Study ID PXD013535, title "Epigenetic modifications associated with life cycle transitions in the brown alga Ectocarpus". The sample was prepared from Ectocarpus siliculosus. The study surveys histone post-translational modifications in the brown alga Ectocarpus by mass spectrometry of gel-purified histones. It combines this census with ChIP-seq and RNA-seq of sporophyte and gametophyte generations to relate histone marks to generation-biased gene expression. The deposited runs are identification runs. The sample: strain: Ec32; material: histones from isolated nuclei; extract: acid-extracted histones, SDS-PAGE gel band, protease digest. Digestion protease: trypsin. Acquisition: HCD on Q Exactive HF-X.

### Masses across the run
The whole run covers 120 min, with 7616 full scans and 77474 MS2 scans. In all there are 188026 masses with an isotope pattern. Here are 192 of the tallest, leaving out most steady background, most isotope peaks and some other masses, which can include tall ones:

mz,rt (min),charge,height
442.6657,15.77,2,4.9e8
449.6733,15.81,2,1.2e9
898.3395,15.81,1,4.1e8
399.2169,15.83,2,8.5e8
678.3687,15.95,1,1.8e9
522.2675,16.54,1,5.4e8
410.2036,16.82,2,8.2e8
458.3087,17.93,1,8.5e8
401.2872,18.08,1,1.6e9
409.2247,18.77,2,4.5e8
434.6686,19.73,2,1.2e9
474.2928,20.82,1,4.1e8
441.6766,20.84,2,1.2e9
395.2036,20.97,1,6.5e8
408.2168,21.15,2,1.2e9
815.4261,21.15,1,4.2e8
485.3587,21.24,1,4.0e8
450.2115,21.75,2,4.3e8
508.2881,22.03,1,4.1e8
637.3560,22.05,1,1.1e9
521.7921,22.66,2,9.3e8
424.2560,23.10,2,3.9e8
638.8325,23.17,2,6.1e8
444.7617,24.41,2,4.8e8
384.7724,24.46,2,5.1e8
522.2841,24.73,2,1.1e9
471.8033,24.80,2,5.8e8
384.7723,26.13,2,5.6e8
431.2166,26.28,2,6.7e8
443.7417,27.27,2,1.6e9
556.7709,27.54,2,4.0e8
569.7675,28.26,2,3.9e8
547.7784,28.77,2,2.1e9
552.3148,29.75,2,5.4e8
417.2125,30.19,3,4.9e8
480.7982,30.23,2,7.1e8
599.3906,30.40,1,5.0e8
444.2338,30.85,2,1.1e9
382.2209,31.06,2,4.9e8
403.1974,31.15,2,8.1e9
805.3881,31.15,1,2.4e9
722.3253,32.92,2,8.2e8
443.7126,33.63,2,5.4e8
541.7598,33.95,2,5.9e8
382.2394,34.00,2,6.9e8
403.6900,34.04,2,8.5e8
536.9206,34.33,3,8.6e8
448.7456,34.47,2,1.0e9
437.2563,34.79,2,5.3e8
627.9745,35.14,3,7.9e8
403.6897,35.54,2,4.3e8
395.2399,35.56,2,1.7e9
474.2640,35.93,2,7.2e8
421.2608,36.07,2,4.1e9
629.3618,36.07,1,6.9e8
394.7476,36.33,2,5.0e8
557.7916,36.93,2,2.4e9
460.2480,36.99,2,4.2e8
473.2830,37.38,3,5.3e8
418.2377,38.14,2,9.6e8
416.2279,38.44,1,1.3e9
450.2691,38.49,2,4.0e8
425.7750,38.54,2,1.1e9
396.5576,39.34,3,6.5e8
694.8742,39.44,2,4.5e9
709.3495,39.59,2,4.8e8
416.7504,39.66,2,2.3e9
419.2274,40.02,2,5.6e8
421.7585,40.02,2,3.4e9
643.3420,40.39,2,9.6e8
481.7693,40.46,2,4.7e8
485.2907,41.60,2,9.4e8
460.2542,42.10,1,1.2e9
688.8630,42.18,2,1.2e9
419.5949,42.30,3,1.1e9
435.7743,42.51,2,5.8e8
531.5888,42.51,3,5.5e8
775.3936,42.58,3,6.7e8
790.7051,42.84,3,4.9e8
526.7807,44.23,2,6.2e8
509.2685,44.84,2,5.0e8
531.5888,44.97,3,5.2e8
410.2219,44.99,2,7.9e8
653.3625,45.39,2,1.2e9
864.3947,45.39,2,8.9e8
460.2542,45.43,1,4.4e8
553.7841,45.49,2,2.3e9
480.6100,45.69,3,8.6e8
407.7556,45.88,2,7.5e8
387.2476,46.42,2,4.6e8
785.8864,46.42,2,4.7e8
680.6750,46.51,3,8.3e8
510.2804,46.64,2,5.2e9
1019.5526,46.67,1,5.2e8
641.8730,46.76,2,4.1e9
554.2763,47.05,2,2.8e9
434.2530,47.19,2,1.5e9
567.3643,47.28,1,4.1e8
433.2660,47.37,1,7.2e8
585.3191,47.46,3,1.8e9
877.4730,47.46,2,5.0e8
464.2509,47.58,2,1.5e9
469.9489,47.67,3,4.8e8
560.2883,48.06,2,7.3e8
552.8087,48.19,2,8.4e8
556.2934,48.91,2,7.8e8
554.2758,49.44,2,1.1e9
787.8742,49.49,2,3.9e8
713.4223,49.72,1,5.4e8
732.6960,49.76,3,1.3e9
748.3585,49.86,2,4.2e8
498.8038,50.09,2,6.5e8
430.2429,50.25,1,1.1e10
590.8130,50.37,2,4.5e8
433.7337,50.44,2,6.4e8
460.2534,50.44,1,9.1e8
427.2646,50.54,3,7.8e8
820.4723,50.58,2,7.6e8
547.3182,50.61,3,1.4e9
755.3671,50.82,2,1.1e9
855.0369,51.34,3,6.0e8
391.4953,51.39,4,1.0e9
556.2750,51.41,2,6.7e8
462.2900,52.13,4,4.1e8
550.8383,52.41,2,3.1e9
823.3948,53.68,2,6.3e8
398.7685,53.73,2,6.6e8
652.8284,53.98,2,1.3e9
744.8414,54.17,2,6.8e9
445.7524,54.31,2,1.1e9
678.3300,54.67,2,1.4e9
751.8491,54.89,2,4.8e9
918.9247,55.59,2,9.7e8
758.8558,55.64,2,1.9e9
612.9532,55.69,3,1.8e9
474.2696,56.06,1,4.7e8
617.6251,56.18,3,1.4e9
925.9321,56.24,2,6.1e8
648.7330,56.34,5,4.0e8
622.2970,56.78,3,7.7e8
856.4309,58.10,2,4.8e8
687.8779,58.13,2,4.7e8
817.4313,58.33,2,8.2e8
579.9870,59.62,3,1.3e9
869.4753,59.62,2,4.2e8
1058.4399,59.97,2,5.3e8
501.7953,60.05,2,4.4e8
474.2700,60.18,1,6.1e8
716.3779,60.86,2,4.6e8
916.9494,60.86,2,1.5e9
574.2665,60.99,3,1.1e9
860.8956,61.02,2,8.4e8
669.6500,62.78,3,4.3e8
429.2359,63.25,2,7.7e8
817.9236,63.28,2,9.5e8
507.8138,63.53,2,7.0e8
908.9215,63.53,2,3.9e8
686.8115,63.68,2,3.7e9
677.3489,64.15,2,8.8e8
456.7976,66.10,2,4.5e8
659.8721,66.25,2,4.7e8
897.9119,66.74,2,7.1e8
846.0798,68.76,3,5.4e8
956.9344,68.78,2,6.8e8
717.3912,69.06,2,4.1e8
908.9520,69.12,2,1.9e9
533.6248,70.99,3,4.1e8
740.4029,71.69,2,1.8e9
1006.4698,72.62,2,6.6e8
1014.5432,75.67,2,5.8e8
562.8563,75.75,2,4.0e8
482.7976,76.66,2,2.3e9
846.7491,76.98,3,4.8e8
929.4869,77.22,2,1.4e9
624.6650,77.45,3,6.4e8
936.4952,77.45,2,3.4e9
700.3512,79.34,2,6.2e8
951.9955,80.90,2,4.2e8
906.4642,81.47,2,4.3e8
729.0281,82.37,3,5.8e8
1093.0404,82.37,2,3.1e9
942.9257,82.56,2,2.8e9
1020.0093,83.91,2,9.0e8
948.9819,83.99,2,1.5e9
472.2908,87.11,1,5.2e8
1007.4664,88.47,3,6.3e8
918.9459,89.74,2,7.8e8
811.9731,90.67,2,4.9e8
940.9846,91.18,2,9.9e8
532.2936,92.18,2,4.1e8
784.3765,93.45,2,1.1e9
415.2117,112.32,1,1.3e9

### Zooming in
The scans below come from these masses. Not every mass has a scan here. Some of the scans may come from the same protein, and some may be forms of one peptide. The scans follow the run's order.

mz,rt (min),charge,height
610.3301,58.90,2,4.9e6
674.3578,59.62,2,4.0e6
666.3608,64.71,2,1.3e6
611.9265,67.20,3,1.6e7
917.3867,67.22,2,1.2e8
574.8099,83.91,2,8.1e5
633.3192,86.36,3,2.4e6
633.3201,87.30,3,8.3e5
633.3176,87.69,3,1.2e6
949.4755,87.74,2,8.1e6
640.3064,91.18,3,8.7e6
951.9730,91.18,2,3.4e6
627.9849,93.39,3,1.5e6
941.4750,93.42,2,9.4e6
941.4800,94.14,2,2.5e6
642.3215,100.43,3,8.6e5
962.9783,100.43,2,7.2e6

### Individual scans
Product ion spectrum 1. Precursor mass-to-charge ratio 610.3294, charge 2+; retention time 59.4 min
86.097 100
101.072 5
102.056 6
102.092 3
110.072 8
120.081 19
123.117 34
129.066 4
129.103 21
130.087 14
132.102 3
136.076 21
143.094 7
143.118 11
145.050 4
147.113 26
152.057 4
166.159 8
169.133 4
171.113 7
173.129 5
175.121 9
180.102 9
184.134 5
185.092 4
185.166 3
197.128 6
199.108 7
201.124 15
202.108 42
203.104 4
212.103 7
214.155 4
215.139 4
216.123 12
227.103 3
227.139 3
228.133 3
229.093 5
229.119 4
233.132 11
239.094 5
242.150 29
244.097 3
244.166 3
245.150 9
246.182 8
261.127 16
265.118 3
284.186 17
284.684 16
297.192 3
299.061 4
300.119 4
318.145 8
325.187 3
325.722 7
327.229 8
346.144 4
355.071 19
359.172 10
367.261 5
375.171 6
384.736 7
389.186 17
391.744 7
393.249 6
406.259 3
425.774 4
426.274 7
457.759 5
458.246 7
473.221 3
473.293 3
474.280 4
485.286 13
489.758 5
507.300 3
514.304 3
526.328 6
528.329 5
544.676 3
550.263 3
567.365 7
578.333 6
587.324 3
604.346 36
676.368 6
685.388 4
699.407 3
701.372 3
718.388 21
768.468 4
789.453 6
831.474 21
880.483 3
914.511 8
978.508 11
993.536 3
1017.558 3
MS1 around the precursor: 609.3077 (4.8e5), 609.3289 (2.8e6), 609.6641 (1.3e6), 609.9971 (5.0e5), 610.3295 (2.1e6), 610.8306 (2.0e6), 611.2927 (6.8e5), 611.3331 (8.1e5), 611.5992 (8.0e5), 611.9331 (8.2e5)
Likeliest peptide: AGIM(ox)LNPNFVK
ID confidence: 99%
Annotation:
ion	m/z
immonium L/I	86.10
a2	101.07
immonium F	120.08
b2	129.07
y1-H2O	129.10
y1-NH3	130.09
y1	147.11
a3	214.16
b3	242.15
y2	246.18
b4-CH4SO	325.19
internal PNF	359.17
internal M(ox)LN	375.17
b4	389.19
y3	393.25
y8-CH4SO 2+	457.76
y8 2+	489.76
precursor-CH4SO 2+	578.33
y5-NH3	587.32
y5	604.35
y6	718.39
y7	831.47
y8-CH4SO	914.51
y8	978.51

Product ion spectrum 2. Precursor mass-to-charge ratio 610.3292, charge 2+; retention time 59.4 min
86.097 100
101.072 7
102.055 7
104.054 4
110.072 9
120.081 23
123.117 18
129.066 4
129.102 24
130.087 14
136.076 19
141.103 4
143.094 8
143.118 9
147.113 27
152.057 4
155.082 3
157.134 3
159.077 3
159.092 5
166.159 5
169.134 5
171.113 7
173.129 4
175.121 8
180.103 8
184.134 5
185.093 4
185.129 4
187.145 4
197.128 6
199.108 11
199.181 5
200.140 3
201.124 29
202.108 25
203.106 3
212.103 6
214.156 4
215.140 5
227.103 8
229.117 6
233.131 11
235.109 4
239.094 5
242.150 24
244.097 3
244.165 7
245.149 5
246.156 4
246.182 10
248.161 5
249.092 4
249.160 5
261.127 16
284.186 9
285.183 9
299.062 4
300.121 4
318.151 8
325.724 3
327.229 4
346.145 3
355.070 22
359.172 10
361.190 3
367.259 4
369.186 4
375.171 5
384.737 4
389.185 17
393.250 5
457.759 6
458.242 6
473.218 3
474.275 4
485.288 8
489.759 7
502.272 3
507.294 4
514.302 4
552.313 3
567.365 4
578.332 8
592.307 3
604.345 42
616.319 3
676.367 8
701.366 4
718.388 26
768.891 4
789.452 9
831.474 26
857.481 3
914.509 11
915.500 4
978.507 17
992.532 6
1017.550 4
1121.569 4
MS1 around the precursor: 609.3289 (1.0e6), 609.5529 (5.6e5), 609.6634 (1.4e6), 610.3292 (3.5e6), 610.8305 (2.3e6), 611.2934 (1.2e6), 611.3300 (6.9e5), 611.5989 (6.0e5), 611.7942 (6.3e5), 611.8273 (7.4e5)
Same precursor as scan 1 and at about the same time. The peaks in common include that scan's y1, y2, y3, y5, y6, y7, y8 and y8 2+.
Likeliest peptide: AGIM(ox)LNPNFVK
ID confidence: 99%
Annotation:
ion	m/z
immonium L/I	86.10
a2	101.07
immonium M	104.05
immonium F	120.08
b2	129.07
y1-H2O	129.10
y1-NH3	130.09
internal GI-CO	143.12
y1	147.11
internal GI	171.11
internal NP	212.10
a3	214.16
internal IM(ox)-CO	233.13
b3	242.15
y2	246.18
internal IM(ox)	261.13
internal GIM(ox)	318.15
internal PNF	359.17
a4	361.19
internal M(ox)LN	375.17
b4	389.19
y3	393.25
y8-CH4SO 2+	457.76
internal PNFV	458.24
internal NPNF	473.22
a5	474.28
y8 2+	489.76
b5	502.27
y4	507.29
b6-CH4SO	552.31
precursor-CH4SO 2+	578.33
y5	604.35
b6	616.32
y6-NH3	701.37
y6	718.39
y7	831.47
y8-CH4SO	914.51
y8	978.51

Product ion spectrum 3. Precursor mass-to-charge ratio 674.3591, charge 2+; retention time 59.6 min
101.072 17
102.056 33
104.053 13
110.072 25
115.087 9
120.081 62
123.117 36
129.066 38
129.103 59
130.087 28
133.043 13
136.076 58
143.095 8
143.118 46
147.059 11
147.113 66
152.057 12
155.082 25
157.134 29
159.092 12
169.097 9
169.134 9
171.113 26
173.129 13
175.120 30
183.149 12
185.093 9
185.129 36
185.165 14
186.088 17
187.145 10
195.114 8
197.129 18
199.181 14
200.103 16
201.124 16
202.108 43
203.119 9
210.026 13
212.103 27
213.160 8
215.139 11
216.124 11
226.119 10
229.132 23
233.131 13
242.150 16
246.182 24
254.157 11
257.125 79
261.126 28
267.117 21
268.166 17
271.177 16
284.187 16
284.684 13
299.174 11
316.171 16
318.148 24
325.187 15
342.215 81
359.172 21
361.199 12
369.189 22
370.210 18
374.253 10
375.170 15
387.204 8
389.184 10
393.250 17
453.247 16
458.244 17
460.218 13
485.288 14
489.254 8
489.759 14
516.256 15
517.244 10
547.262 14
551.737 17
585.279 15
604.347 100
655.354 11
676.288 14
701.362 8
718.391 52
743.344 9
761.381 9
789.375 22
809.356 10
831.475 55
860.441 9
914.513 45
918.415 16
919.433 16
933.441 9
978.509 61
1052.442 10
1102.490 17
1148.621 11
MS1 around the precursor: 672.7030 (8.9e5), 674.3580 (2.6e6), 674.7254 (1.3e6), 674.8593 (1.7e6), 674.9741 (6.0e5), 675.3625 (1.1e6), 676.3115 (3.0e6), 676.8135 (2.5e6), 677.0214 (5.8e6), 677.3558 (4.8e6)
Relative to scan 1, this peptide measures about 128.06 Da heavier. Recurring here: that scan's y1, y2, y3, y5, y6, y7, y8 and y8 2+. Moved by the same mass: that scan's b3 to 370.21 (b5 here), b4 to 517.24 (b6 here).
Likeliest peptide: AGAGIM(ox)LNPNFVK
ID confidence: 99%
Annotation:
ion	m/z
a2	101.07
immonium M	104.05
immonium F	120.08
b2	129.07
y1-H2O	129.10
y1-NH3	130.09
y1	147.11
internal GAG	186.09
b3	200.10
a4	229.13
internal AGI	242.15
y2	246.18
b4	257.13
internal GAGI	299.17
internal GIM(ox)	318.15
internal LNP	325.19
a5	342.22
internal PNF	359.17
b5	370.21
internal M(ox)LN	375.17
internal AGIM(ox)	389.18
y3	393.25
b6-CH4SO	453.25
internal PNFV	458.24
a6	489.25
y8 2+	489.76
b6	517.24
y5	604.35
y6-NH3	701.36
y6	718.39
y7	831.48
y8-CH4SO	914.51
y8	978.51
y10	1148.62

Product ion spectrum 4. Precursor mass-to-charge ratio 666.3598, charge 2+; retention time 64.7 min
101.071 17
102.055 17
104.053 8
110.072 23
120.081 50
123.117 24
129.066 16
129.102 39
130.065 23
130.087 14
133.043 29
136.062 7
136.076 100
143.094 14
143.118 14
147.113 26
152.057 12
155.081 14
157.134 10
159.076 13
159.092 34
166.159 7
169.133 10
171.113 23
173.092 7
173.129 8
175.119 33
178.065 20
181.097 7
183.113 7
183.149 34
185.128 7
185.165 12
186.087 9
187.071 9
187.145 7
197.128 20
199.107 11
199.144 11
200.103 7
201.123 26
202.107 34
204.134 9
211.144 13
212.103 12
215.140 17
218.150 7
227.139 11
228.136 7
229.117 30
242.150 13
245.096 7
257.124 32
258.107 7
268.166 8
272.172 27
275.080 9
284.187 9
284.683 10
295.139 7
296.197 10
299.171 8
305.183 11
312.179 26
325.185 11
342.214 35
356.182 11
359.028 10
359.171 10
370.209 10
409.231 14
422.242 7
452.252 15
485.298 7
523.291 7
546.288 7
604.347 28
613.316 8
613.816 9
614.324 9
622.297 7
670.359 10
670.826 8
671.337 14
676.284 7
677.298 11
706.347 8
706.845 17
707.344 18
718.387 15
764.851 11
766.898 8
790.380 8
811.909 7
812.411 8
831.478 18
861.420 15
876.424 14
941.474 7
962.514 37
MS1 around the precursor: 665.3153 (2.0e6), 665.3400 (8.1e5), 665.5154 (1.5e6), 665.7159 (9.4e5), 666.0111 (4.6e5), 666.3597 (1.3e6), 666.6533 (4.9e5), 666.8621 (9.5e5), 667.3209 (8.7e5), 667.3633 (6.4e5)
Against scan 3, this peptide measures about 16.00 Da lighter. The peaks in common include scan 3's b2, b3, b4, b5, y1, y5, y6 and y7. Shifted by that mass: scan 3's y8 to 962.51.
Likeliest peptide: AGAGIMLNPNFVK
ID confidence: 99%
Annotation:
ion	m/z
a2	101.07
immonium M	104.05
immonium F	120.08
b2	129.07
y1-H2O	129.10
y1-NH3	130.09
y1	147.11
b3	200.10
b4	257.12
a5	342.21
b5	370.21
y5	604.35
y6	718.39
y7	831.48
y8	962.51

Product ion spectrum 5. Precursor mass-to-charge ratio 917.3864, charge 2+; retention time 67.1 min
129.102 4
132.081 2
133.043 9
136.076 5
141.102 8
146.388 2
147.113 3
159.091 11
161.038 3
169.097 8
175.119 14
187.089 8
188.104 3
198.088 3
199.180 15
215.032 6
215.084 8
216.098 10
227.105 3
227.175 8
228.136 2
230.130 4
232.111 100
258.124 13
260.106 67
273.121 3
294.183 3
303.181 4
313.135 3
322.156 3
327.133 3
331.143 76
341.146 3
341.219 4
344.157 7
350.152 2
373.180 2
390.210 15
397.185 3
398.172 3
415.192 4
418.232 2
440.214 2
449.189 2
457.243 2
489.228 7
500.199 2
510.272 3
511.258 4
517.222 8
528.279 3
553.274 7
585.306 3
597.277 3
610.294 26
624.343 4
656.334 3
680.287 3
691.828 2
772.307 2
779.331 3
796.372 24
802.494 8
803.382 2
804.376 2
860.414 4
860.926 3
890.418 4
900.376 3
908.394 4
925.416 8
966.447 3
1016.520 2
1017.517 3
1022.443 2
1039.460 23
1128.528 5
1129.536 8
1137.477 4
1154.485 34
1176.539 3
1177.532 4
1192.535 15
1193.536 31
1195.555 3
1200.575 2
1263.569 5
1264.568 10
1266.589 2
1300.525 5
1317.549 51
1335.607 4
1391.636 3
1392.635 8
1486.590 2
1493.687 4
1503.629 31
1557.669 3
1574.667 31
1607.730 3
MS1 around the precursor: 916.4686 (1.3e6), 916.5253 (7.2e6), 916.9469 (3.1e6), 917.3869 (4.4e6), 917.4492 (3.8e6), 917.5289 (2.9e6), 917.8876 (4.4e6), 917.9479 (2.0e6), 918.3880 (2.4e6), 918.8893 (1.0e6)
Likeliest peptide: C(cam)VAWYDNEWGYSQR
ID confidence: 99%
Annotation:
ion	m/z
a1	133.04
immonium Y	136.08
immonium W	159.09
y1	175.12
internal SQ-CO	188.10
internal SQ-H2O	198.09
internal SQ	216.10
internal AW-CO	230.13
a2	232.11
internal AW	258.12
b2	260.11
y2	303.18
b3-H2O	313.14
internal WY-CO	322.16
b3	331.14
internal WY	350.15
y3-NH3	373.18
y3	390.21
a4	489.23
b4	517.22
y4	553.27
y5	610.29
b5	680.29
y6	796.37
y7	925.42
y8	1039.46
y9	1154.49
y10-NH3	1300.53
y10	1317.55
y11-NH3	1486.59
y11	1503.63
y12	1574.67
Further peaks fit a co-eluting peptide: LINTGAAPEYM(ox)AYQFK/2 at m/z 916.95, with y1 147.11, b2 227.18, y2 294.18, b3 341.22, y4 585.31, y9 1192.54, y10 1263.57, y12 1391.64

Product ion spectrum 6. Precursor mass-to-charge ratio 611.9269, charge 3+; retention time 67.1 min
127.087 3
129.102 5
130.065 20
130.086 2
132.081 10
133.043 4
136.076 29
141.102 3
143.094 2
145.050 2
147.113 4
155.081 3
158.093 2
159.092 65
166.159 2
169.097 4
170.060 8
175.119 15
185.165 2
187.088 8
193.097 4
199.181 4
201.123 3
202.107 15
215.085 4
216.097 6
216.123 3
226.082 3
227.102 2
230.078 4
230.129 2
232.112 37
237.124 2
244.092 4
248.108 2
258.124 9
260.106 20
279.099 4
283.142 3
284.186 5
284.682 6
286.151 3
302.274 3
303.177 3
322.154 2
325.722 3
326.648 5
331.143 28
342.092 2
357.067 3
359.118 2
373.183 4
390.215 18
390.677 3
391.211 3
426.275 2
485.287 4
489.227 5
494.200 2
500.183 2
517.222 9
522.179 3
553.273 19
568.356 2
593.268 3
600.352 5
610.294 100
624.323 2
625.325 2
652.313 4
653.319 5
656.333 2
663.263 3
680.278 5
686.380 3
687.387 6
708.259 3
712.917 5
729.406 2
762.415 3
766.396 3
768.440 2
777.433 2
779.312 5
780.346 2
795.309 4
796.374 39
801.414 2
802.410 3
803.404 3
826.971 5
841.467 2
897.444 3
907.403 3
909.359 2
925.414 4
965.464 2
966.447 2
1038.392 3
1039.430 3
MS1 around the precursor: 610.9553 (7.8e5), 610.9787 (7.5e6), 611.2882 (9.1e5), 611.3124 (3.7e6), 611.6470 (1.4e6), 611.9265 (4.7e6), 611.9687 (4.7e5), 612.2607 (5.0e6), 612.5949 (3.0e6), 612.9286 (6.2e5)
Same neutral mass as scan 5, at another charge and at about the same time. Shared peaks include scan 5's b3, b4, y1, y2, y4, y5, y6 and y7.
Likeliest peptide: C(cam)VAWYDNEWGYSQR
ID confidence: 99%
Annotation:
ion	m/z
a1	133.04
immonium Y	136.08
y1-NH3	158.09
immonium W	159.09
y1	175.12
internal SQ	216.10
internal NE-H2O	226.08
internal DN	230.08
internal AW-CO	230.13
a2	232.11
internal NE	244.09
internal AW	258.12
b2	260.11
internal YD	279.10
y2-NH3	286.15
y2	303.18
b3	331.14
internal DNE	359.12
y3-NH3	373.18
a4	489.23
internal WGYS	494.20
b4	517.22
internal YDNE	522.18
y4	553.27
y5-NH3	593.27
y5	610.29
b6	795.31
y6	796.37
y7-H2O	907.40
b7	909.36
y7	925.41
b8	1038.39

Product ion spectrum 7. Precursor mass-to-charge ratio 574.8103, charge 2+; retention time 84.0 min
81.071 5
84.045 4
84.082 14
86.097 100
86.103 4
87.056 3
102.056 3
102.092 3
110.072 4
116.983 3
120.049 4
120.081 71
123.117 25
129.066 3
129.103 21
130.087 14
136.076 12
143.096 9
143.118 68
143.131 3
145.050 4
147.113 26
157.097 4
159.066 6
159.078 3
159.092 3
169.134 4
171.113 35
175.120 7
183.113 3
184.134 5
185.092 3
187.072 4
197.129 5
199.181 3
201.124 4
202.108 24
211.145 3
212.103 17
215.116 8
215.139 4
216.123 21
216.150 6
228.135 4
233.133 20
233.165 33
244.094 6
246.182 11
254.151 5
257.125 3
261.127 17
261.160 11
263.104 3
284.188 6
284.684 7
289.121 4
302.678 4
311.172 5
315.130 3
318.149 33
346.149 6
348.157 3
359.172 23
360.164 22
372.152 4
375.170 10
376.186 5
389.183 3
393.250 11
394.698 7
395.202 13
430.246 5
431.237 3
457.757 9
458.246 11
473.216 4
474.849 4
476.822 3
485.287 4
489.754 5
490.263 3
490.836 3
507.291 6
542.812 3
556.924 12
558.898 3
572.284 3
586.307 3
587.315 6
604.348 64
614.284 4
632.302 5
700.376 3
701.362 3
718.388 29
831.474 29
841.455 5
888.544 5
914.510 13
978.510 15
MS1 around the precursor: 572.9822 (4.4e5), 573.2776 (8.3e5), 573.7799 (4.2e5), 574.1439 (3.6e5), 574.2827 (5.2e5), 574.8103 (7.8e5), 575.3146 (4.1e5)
Relative to scan 2, this peptide measures about 71.04 Da lighter. The peaks in common include scan 2's y2, y3, y4, y5, y6, y7, y8 and y8 2+. Moved by the same mass: that scan's b3 to 171.11 (b2 here), b4 to 318.15 (b3 here), b5 to 431.24 (b4 here).
Likeliest peptide: GIM(ox)LNPNFVK
ID confidence: 99%
Annotation:
ion	m/z
immonium K-NH3	84.08
immonium L/I	86.10
immonium N	87.06
immonium F	120.08
y1-H2O	129.10
y1-NH3	130.09
a2	143.12
y1	147.11
b2	171.11
internal NP	212.10
internal LN	228.14
internal IM(ox)-CO	233.13
y2	246.18
b3-CH4SO	254.15
internal IM(ox)	261.13
y5 2+	302.68
b3	318.15
internal PNF	359.17
internal M(ox)LN	375.17
y3	393.25
b4	431.24
y8-CH4SO 2+	457.76
internal NPNF	473.22
y8 2+	489.75
y4-NH3	490.26
y4	507.29
precursor-CH4SO 2+	542.81
y5-NH3	587.32
y5	604.35
y6-NH3	701.36
y6	718.39
y7	831.47
y8-CH4SO	914.51
y8	978.51

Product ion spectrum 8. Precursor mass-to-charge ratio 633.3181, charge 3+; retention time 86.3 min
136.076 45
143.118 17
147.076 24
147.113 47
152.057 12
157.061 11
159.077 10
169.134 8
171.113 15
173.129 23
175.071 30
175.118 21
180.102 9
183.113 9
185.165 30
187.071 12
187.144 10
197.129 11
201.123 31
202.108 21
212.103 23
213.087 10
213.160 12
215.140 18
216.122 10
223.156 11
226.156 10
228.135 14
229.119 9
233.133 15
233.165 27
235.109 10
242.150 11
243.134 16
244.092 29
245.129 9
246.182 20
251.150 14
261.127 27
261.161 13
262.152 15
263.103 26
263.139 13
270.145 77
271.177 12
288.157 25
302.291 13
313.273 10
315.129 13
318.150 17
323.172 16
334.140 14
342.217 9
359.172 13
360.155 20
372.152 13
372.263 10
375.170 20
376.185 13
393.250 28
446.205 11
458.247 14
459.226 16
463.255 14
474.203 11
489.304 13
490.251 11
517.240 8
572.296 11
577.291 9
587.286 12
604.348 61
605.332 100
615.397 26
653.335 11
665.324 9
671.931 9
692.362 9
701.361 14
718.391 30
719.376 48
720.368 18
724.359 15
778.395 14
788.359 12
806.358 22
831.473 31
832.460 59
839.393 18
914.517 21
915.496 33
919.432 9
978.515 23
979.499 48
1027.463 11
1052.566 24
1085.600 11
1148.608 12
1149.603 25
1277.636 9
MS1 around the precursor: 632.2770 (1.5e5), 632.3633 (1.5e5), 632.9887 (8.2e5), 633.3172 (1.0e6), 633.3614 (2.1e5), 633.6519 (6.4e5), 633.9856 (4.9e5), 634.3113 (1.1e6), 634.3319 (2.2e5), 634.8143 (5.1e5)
Against scan 3, this peptide measures about 550.23 Da heavier. Recurring here: scan 3's y1, y2, y3 and y5.
Likeliest peptide: SSIFDAGAGIM(ox)LN(deam)PNFVK
ID confidence: 55%
Could also be: SSIFDAGAGIM(ox)LNPN(deam)FVK - 40%
Annotation, taking the likeliest candidate:
ion	m/z
a2	147.08
y1	147.11
b2-H2O	157.06
b2	175.07
y3 2+	197.13
internal AGI	242.15
internal DAG	244.09
y2	246.18
b3-H2O	270.15
b3	288.16
internal DAGA	315.13
internal GIM(ox)	318.15
internal FDA	334.14
internal PNF	359.17
internal IFD	376.19
y3	393.25
internal N(deam)PNF	474.20
y8 2+	490.25
y5	604.35
y6	719.38
b9-H2O	788.36
y7	832.46
y8-CH4SO	915.50
y8	979.50
y10-CH4SO	1085.60
y10	1149.60

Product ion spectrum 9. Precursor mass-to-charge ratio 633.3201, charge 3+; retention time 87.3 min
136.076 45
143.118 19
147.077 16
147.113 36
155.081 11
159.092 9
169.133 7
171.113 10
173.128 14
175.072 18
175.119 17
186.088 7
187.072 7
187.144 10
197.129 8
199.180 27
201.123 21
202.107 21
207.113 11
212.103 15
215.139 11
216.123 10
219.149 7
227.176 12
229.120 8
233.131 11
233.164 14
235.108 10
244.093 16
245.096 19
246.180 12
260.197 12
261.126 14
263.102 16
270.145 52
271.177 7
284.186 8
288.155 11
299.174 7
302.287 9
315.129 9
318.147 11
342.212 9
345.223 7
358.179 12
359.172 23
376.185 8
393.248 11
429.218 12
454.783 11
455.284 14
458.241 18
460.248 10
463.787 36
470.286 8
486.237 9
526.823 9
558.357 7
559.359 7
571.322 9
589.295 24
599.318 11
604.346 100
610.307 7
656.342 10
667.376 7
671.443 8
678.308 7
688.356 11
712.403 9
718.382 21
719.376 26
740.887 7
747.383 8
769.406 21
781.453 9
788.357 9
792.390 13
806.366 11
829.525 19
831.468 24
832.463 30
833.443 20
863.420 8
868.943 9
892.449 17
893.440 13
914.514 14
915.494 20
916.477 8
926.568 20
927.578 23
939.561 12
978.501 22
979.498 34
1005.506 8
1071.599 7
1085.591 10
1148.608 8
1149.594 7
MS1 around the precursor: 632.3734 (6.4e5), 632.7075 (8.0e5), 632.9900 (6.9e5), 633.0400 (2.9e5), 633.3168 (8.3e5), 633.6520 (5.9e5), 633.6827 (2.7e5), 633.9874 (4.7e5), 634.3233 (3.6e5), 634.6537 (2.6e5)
Relative to scan 3, this peptide measures about 550.23 Da heavier. Recurring here: that scan's y1, y2, y3 and y5.
Likeliest peptide: SSIFDAGAGIM(ox)LN(deam)PNFVK
ID confidence: 65%
Could also be: SSIFDAGAGIM(ox)LNPNFVK picked at isotope +1 - 30%
Annotation, taking the likeliest candidate:
ion	m/z
a2	147.08
y1	147.11
b2	175.07
internal GAG	186.09
y3 2+	197.13
internal DAG	244.09
y2	246.18
b3-H2O	270.15
b3	288.16
internal GAGI	299.17
internal DAGA	315.13
internal GIM(ox)	318.15
internal PNF	359.17
internal IFD	376.19
y3	393.25
internal PNFV	458.24
y5	604.35
b7	678.31
y6	719.38
b9-H2O	788.36
b9	806.37
y7	832.46
y8-CH4SO	915.49
y8	979.50
y10	1149.59

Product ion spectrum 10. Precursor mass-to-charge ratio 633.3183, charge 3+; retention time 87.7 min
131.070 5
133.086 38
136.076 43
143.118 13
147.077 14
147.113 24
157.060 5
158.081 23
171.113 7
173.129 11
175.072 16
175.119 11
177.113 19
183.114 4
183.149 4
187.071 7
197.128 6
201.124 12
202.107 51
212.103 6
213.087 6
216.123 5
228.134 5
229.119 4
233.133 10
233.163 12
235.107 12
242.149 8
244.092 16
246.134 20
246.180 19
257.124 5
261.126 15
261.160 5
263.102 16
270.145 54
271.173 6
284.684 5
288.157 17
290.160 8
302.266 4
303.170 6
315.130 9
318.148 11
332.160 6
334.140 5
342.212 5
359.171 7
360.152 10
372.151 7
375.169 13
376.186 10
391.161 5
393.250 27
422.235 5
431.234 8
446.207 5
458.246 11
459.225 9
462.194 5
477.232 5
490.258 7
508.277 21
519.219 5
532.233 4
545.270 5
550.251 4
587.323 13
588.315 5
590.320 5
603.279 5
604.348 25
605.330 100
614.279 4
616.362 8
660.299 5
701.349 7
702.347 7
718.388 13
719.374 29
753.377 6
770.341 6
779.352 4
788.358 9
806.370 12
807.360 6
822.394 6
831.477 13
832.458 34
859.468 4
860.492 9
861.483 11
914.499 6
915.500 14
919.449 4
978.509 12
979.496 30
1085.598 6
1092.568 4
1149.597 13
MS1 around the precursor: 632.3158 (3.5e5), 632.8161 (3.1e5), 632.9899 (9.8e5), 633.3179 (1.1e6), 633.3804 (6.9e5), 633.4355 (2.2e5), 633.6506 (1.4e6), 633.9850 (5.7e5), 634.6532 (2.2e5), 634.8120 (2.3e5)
Against scan 3, this peptide measures about 550.23 Da heavier. The peaks in common include scan 3's y1, y2 and y3.
Likeliest peptide: SSIFDAGAGIM(ox)LNPN(deam)FVK
ID confidence: 99%
Annotation:
ion	m/z
a2	147.08
y1	147.11
b2-H2O	157.06
b2	175.07
y3 2+	197.13
internal AGI	242.15
internal DAG	244.09
y2	246.18
internal AGAG	257.12
b3-H2O	270.15
b3	288.16
y5 2+	303.17
internal DAGA	315.13
internal GIM(ox)	318.15
internal FDA	334.14
internal M(ox)LN	375.17
internal IFD	376.19
internal FDAG	391.16
y3	393.25
internal GIM(ox)L	431.23
internal PN(deam)FV	459.23
y8 2+	490.26
y4	508.28
b5	550.25
b6-H2O	603.28
y5	605.33
b7-H2O	660.30
y6-NH3	702.35
y6	719.37
b9-H2O	788.36
b9	806.37
y7	832.46
y8-CH4SO	915.50
b10	919.45
y8	979.50
y10-CH4SO	1085.60
y9	1092.57
y10	1149.60

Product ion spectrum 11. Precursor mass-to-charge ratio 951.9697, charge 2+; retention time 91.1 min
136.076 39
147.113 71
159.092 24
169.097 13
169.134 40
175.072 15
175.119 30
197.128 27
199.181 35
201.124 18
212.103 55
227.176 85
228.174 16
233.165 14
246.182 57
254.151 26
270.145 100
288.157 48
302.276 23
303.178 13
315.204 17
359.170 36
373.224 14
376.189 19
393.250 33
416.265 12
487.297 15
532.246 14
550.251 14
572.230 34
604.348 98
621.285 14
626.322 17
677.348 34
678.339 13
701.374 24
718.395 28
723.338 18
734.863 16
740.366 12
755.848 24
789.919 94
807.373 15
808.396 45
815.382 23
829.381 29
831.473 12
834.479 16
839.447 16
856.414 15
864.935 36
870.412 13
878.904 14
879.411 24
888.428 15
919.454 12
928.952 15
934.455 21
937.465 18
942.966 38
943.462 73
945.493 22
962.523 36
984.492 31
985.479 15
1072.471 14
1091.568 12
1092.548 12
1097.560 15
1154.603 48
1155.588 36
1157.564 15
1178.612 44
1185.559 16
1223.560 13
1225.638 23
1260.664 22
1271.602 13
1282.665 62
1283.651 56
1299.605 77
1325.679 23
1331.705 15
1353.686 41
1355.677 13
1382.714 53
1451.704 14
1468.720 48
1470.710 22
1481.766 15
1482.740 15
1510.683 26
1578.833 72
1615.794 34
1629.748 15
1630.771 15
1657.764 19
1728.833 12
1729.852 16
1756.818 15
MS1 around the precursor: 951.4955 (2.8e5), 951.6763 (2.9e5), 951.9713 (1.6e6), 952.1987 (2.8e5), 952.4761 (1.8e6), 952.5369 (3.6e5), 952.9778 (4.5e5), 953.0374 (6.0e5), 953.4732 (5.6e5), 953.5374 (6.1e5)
Likeliest peptide: not identified

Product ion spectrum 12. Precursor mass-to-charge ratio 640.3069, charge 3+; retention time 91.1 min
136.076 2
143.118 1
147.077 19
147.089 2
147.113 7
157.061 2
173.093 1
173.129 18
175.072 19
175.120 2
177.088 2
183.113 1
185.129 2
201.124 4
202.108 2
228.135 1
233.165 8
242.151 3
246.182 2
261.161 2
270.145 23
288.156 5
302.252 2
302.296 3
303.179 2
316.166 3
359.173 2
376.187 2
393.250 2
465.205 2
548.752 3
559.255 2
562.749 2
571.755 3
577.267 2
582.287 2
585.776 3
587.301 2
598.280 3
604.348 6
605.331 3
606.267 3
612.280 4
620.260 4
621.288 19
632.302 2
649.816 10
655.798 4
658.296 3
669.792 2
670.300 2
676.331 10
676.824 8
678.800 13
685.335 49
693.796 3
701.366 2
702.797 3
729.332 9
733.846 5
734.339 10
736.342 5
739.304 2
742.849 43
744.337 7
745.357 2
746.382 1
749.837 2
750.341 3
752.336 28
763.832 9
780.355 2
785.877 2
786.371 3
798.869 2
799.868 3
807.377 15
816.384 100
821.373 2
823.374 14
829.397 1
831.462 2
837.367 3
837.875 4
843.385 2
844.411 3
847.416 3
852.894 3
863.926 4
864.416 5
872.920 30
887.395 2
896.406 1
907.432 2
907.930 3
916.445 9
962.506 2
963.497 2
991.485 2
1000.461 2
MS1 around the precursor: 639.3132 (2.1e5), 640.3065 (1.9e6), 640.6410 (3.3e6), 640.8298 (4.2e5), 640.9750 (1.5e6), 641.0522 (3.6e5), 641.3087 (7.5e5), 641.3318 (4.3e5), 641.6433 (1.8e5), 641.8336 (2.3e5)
Likeliest peptide: not identified

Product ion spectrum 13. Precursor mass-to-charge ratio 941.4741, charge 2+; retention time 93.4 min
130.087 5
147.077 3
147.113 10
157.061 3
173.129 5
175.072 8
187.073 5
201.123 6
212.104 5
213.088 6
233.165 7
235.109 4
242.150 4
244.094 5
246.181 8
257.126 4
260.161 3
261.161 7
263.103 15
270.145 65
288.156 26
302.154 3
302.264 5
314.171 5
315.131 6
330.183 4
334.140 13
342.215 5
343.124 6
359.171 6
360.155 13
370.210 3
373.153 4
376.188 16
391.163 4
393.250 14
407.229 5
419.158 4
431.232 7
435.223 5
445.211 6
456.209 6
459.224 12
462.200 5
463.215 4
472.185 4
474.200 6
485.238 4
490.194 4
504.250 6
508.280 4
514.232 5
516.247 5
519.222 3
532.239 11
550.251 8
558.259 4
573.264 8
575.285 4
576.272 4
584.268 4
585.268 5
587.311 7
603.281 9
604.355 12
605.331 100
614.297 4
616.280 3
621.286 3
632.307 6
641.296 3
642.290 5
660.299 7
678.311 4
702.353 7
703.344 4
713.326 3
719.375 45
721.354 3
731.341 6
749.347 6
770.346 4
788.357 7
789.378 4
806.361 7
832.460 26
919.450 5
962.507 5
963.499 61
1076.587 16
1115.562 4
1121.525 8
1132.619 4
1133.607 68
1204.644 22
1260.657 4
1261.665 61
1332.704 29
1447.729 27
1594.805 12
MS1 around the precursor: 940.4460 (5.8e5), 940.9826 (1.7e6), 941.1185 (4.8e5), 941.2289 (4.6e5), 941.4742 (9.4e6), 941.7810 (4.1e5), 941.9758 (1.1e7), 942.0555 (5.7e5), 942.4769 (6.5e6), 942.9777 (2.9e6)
Against scan 10, the neutral mass is about 16.00 Da lighter. The peaks in common include scan 10's b10, y1, y2, y3, y4, y5, y6 and y7. Shifted by that mass: that scan's y8 to 963.50, y9 to 1076.59, y10 to 1133.61.
Likeliest peptide: SSIFDAGAGIMLNPN(deam)FVK
ID confidence: 99%
Annotation:
ion	m/z
y1-NH3	130.09
a2	147.08
y1	147.11
b2-H2O	157.06
internal SI-CO	173.13
b2	175.07
internal DA	187.07
internal SI	201.12
internal NP	212.10
internal PN(deam)	213.09
internal IF-CO	233.17
internal FD-CO	235.11
internal AGI	242.15
internal DAG	244.09
y2	246.18
internal AGAG	257.13
a3	260.16
internal IF	261.16
internal FD	263.10
b3-H2O	270.15
b3	288.16
internal GIM	302.15
internal DAGA	315.13
internal FDA	334.14
internal PN(deam)F	360.16
internal IFD	376.19
internal FDAG	391.16
y3	393.25
a4	407.23
b4	435.22
internal PN(deam)FV	459.22
internal NPN(deam)F	474.20
y4	508.28
b5-H2O	532.24
b5	550.25
b6-H2O	603.28
y5	605.33
b6	621.29
b7-H2O	660.30
b7	678.31
y6-NH3	702.35
y6	719.38
a8	721.35
b8-H2O	731.34
b8	749.35
b9-H2O	788.36
b9	806.36
y7	832.46
b10	919.45
y8	963.50
y9	1076.59
y10	1133.61
y11	1204.64
y12	1261.67
y13	1332.70
y14	1447.73
y15	1594.81

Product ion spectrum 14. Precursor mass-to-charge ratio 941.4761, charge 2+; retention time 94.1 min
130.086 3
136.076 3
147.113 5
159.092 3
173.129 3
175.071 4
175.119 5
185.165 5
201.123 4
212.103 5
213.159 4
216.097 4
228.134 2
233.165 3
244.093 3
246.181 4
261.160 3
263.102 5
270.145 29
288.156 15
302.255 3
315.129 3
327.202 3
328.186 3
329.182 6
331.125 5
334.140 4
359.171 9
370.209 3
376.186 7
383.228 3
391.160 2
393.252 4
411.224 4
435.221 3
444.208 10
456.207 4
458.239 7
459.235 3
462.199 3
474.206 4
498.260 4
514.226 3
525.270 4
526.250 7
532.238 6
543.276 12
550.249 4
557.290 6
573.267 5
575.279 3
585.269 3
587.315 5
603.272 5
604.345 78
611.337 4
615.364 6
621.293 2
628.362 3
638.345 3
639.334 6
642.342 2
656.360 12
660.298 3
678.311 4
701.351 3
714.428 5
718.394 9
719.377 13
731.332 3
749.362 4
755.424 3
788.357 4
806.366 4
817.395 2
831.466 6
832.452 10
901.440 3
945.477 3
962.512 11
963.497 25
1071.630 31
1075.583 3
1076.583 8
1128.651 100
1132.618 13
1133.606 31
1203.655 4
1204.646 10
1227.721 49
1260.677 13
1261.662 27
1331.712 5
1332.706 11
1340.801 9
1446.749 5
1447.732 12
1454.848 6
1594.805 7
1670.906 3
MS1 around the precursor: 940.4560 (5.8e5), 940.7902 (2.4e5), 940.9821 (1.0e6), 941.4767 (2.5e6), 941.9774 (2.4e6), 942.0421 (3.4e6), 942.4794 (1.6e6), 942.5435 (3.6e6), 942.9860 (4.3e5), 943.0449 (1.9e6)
Same precursor as scan 13. A modification may sit on another residue here, which would move the fragments between the two sites. The peaks in common include scan 13's y8, y9, y10, y11, y12, y13, y14 and y15.
Likeliest peptide: SSIFDAGAGIMLN(deam)PNFVK
ID confidence: 98%
Annotation:
ion	m/z
y1-NH3	130.09
y1	147.11
internal SI-CO	173.13
b2	175.07
internal SI	201.12
internal PN	212.10
internal IF-CO	233.17
internal DAG	244.09
y2	246.18
internal IF	261.16
internal FD	263.10
b3-H2O	270.15
b3	288.16
internal DAGA	315.13
internal FDA	334.14
internal PNF	359.17
internal IFD	376.19
internal FDAG	391.16
y3	393.25
b4	435.22
internal PNFV	458.24
b5-H2O	532.24
b5	550.25
y5-NH3	587.32
b6-H2O	603.27
y5	604.35
b6	621.29
b7-H2O	660.30
b7	678.31
y6	719.38
b8-H2O	731.33
b9-H2O	788.36
b9	806.37
y7	832.45
b10-H2O	901.44
y8	963.50
y9	1076.58
y10	1133.61
y11	1204.65
y12	1261.66
y13	1332.71
y14	1447.73
y15	1594.81

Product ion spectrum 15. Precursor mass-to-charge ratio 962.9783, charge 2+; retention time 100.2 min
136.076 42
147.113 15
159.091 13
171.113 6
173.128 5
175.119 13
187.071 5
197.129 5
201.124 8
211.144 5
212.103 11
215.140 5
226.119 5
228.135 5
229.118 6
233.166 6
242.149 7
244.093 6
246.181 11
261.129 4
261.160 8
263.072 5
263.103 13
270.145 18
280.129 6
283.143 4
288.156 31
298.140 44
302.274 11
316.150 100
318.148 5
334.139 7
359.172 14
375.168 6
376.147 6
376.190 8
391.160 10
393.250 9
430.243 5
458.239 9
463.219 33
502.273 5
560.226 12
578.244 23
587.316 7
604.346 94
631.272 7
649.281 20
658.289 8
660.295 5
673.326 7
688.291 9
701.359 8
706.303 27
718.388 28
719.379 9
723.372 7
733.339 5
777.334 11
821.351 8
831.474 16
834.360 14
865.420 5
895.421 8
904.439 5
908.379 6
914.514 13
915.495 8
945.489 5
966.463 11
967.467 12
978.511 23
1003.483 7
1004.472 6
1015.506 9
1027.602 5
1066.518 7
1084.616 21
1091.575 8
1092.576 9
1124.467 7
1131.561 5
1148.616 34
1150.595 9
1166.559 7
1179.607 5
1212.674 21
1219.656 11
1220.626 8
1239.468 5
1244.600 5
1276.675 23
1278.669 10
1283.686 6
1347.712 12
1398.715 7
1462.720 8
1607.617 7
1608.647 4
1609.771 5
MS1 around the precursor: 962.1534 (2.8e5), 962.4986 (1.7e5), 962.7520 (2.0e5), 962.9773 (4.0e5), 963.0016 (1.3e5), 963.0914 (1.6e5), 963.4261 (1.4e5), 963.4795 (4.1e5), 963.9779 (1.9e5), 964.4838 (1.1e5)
Compared with scan 10, this peptide measures about 27.01 Da heavier. Recurring here: that scan's y1, y2 and y3.
Likeliest peptide: (fo)-SSIFDAGAGIM(ox)LNPNFVK
ID confidence: 90%
Annotation:
ion	m/z
y1	147.11
internal GI	171.11
internal SI-CO	173.13
internal DA	187.07
internal SI	201.12
internal NP	212.10
internal LN	228.14
internal IF-CO	233.17
internal AGI	242.15
internal DAG	244.09
y2	246.18
internal IF	261.16
internal FD	263.10
a3	288.16
b3-H2O	298.14
b3	316.15
internal GIM(ox)	318.15
internal FDA	334.14
internal PNF	359.17
internal M(ox)LN	375.17
internal IFD	376.19
internal FDAG	391.16
y3	393.25
internal PNFV	458.24
b4	463.22
b5	578.24
y5-NH3	587.32
y5	604.35
b6-H2O	631.27
b6	649.28
b7-H2O	688.29
y6-NH3	701.36
b7	706.30
y6	718.39
b8	777.33
y7	831.47
b9	834.36
y8-CH4SO	914.51
y8	978.51
y10-CH4SO	1084.62
y10	1148.62
y12-CH4SO	1212.67
y11	1219.66
y12	1276.68
y13	1347.71
y14	1462.72

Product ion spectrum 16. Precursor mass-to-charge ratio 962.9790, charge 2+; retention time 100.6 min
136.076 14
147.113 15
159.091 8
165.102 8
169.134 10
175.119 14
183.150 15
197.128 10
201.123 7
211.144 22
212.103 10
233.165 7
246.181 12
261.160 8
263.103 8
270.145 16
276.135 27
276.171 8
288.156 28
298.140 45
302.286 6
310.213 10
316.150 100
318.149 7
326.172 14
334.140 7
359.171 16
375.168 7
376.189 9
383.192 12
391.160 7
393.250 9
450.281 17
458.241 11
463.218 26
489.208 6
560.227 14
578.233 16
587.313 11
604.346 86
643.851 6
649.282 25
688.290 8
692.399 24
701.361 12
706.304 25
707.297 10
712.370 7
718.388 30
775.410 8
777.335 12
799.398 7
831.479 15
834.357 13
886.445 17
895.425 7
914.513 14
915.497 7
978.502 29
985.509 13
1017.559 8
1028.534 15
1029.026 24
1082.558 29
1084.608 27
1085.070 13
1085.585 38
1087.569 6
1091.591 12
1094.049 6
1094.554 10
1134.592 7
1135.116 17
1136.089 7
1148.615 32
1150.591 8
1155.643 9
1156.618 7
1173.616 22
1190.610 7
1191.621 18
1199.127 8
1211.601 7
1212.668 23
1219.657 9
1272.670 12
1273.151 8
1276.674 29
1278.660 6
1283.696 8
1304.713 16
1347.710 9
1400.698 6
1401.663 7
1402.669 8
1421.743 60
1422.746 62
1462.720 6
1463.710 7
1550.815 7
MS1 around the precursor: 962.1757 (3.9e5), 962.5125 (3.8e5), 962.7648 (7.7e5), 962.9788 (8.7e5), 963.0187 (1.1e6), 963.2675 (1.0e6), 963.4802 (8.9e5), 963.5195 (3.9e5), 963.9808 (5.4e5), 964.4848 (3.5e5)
Same precursor as scan 15 and at about the same time. Shared peaks include that scan's y5, y6, y7, y8, y10, y11, y12 and y13.
Likeliest peptide: (fo)-SSIFDAGAGIM(ox)LNPNFVK
ID confidence: 85%
Annotation:
ion	m/z
y1	147.11
y2	246.18
a3	288.16
b3-H2O	298.14
b3	316.15
internal GIM(ox)	318.15
internal FDA	334.14
internal PNF	359.17
internal M(ox)LN	375.17
internal IFD	376.19
internal FDAG	391.16
y3	393.25
internal PNFV	458.24
b4	463.22
y5-NH3	587.31
y5	604.35
b6	649.28
b7-H2O	688.29
y6-NH3	701.36
b7	706.30
y6	718.39
b8	777.34
y7	831.48
b9	834.36
y8-CH4SO	914.51
y8	978.50
y10-CH4SO	1084.61
y9	1091.59
y10	1148.62
y12-CH4SO	1212.67
y11	1219.66
y12	1276.67
y13	1347.71

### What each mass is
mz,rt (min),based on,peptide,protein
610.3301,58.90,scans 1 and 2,AGIM(ox)LNPNFVK,GAP
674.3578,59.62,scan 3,AGAGIM(ox)LNPNFVK,GAP
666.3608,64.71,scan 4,AGAGIMLNPNFVK,GAP
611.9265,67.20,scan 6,C(cam)VAWYDNEWGYSQR,GAP
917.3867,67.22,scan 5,C(cam)VAWYDNEWGYSQR,GAP
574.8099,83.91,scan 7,GIM(ox)LNPNFVK,GAP
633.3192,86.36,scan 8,SSIFDAGAGIM(ox)LN(deam)PNFVK (site uncertain),GAP
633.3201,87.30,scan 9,SSIFDAGAGIM(ox)LN(deam)PNFVK (uncertain),GAP
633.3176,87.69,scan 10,SSIFDAGAGIM(ox)LNPN(deam)FVK,GAP
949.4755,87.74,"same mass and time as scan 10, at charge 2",SSIFDAGAGIM(ox)LNPN(deam)FVK,GAP
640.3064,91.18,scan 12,no label,-
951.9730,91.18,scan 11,no label,-
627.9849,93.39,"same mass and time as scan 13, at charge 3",SSIFDAGAGIMLNPN(deam)FVK,GAP
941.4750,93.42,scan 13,SSIFDAGAGIMLNPN(deam)FVK,GAP
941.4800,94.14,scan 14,SSIFDAGAGIMLN(deam)PNFVK,GAP
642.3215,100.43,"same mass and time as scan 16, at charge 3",(fo)-SSIFDAGAGIM(ox)LNPNFVK,GAP
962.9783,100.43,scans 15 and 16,(fo)-SSIFDAGAGIM(ox)LNPNFVK,GAP

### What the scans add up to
- Scans 1, 2, 3, 4, 5, 6, 7, 8, 9, 10, 13, 14, 15 and 16: 5 peptides of Glyceraldehyde-3-phosphate dehydrogenase (GAP, D7FSU9). These scans cover residues 335-366 of its 385 residues.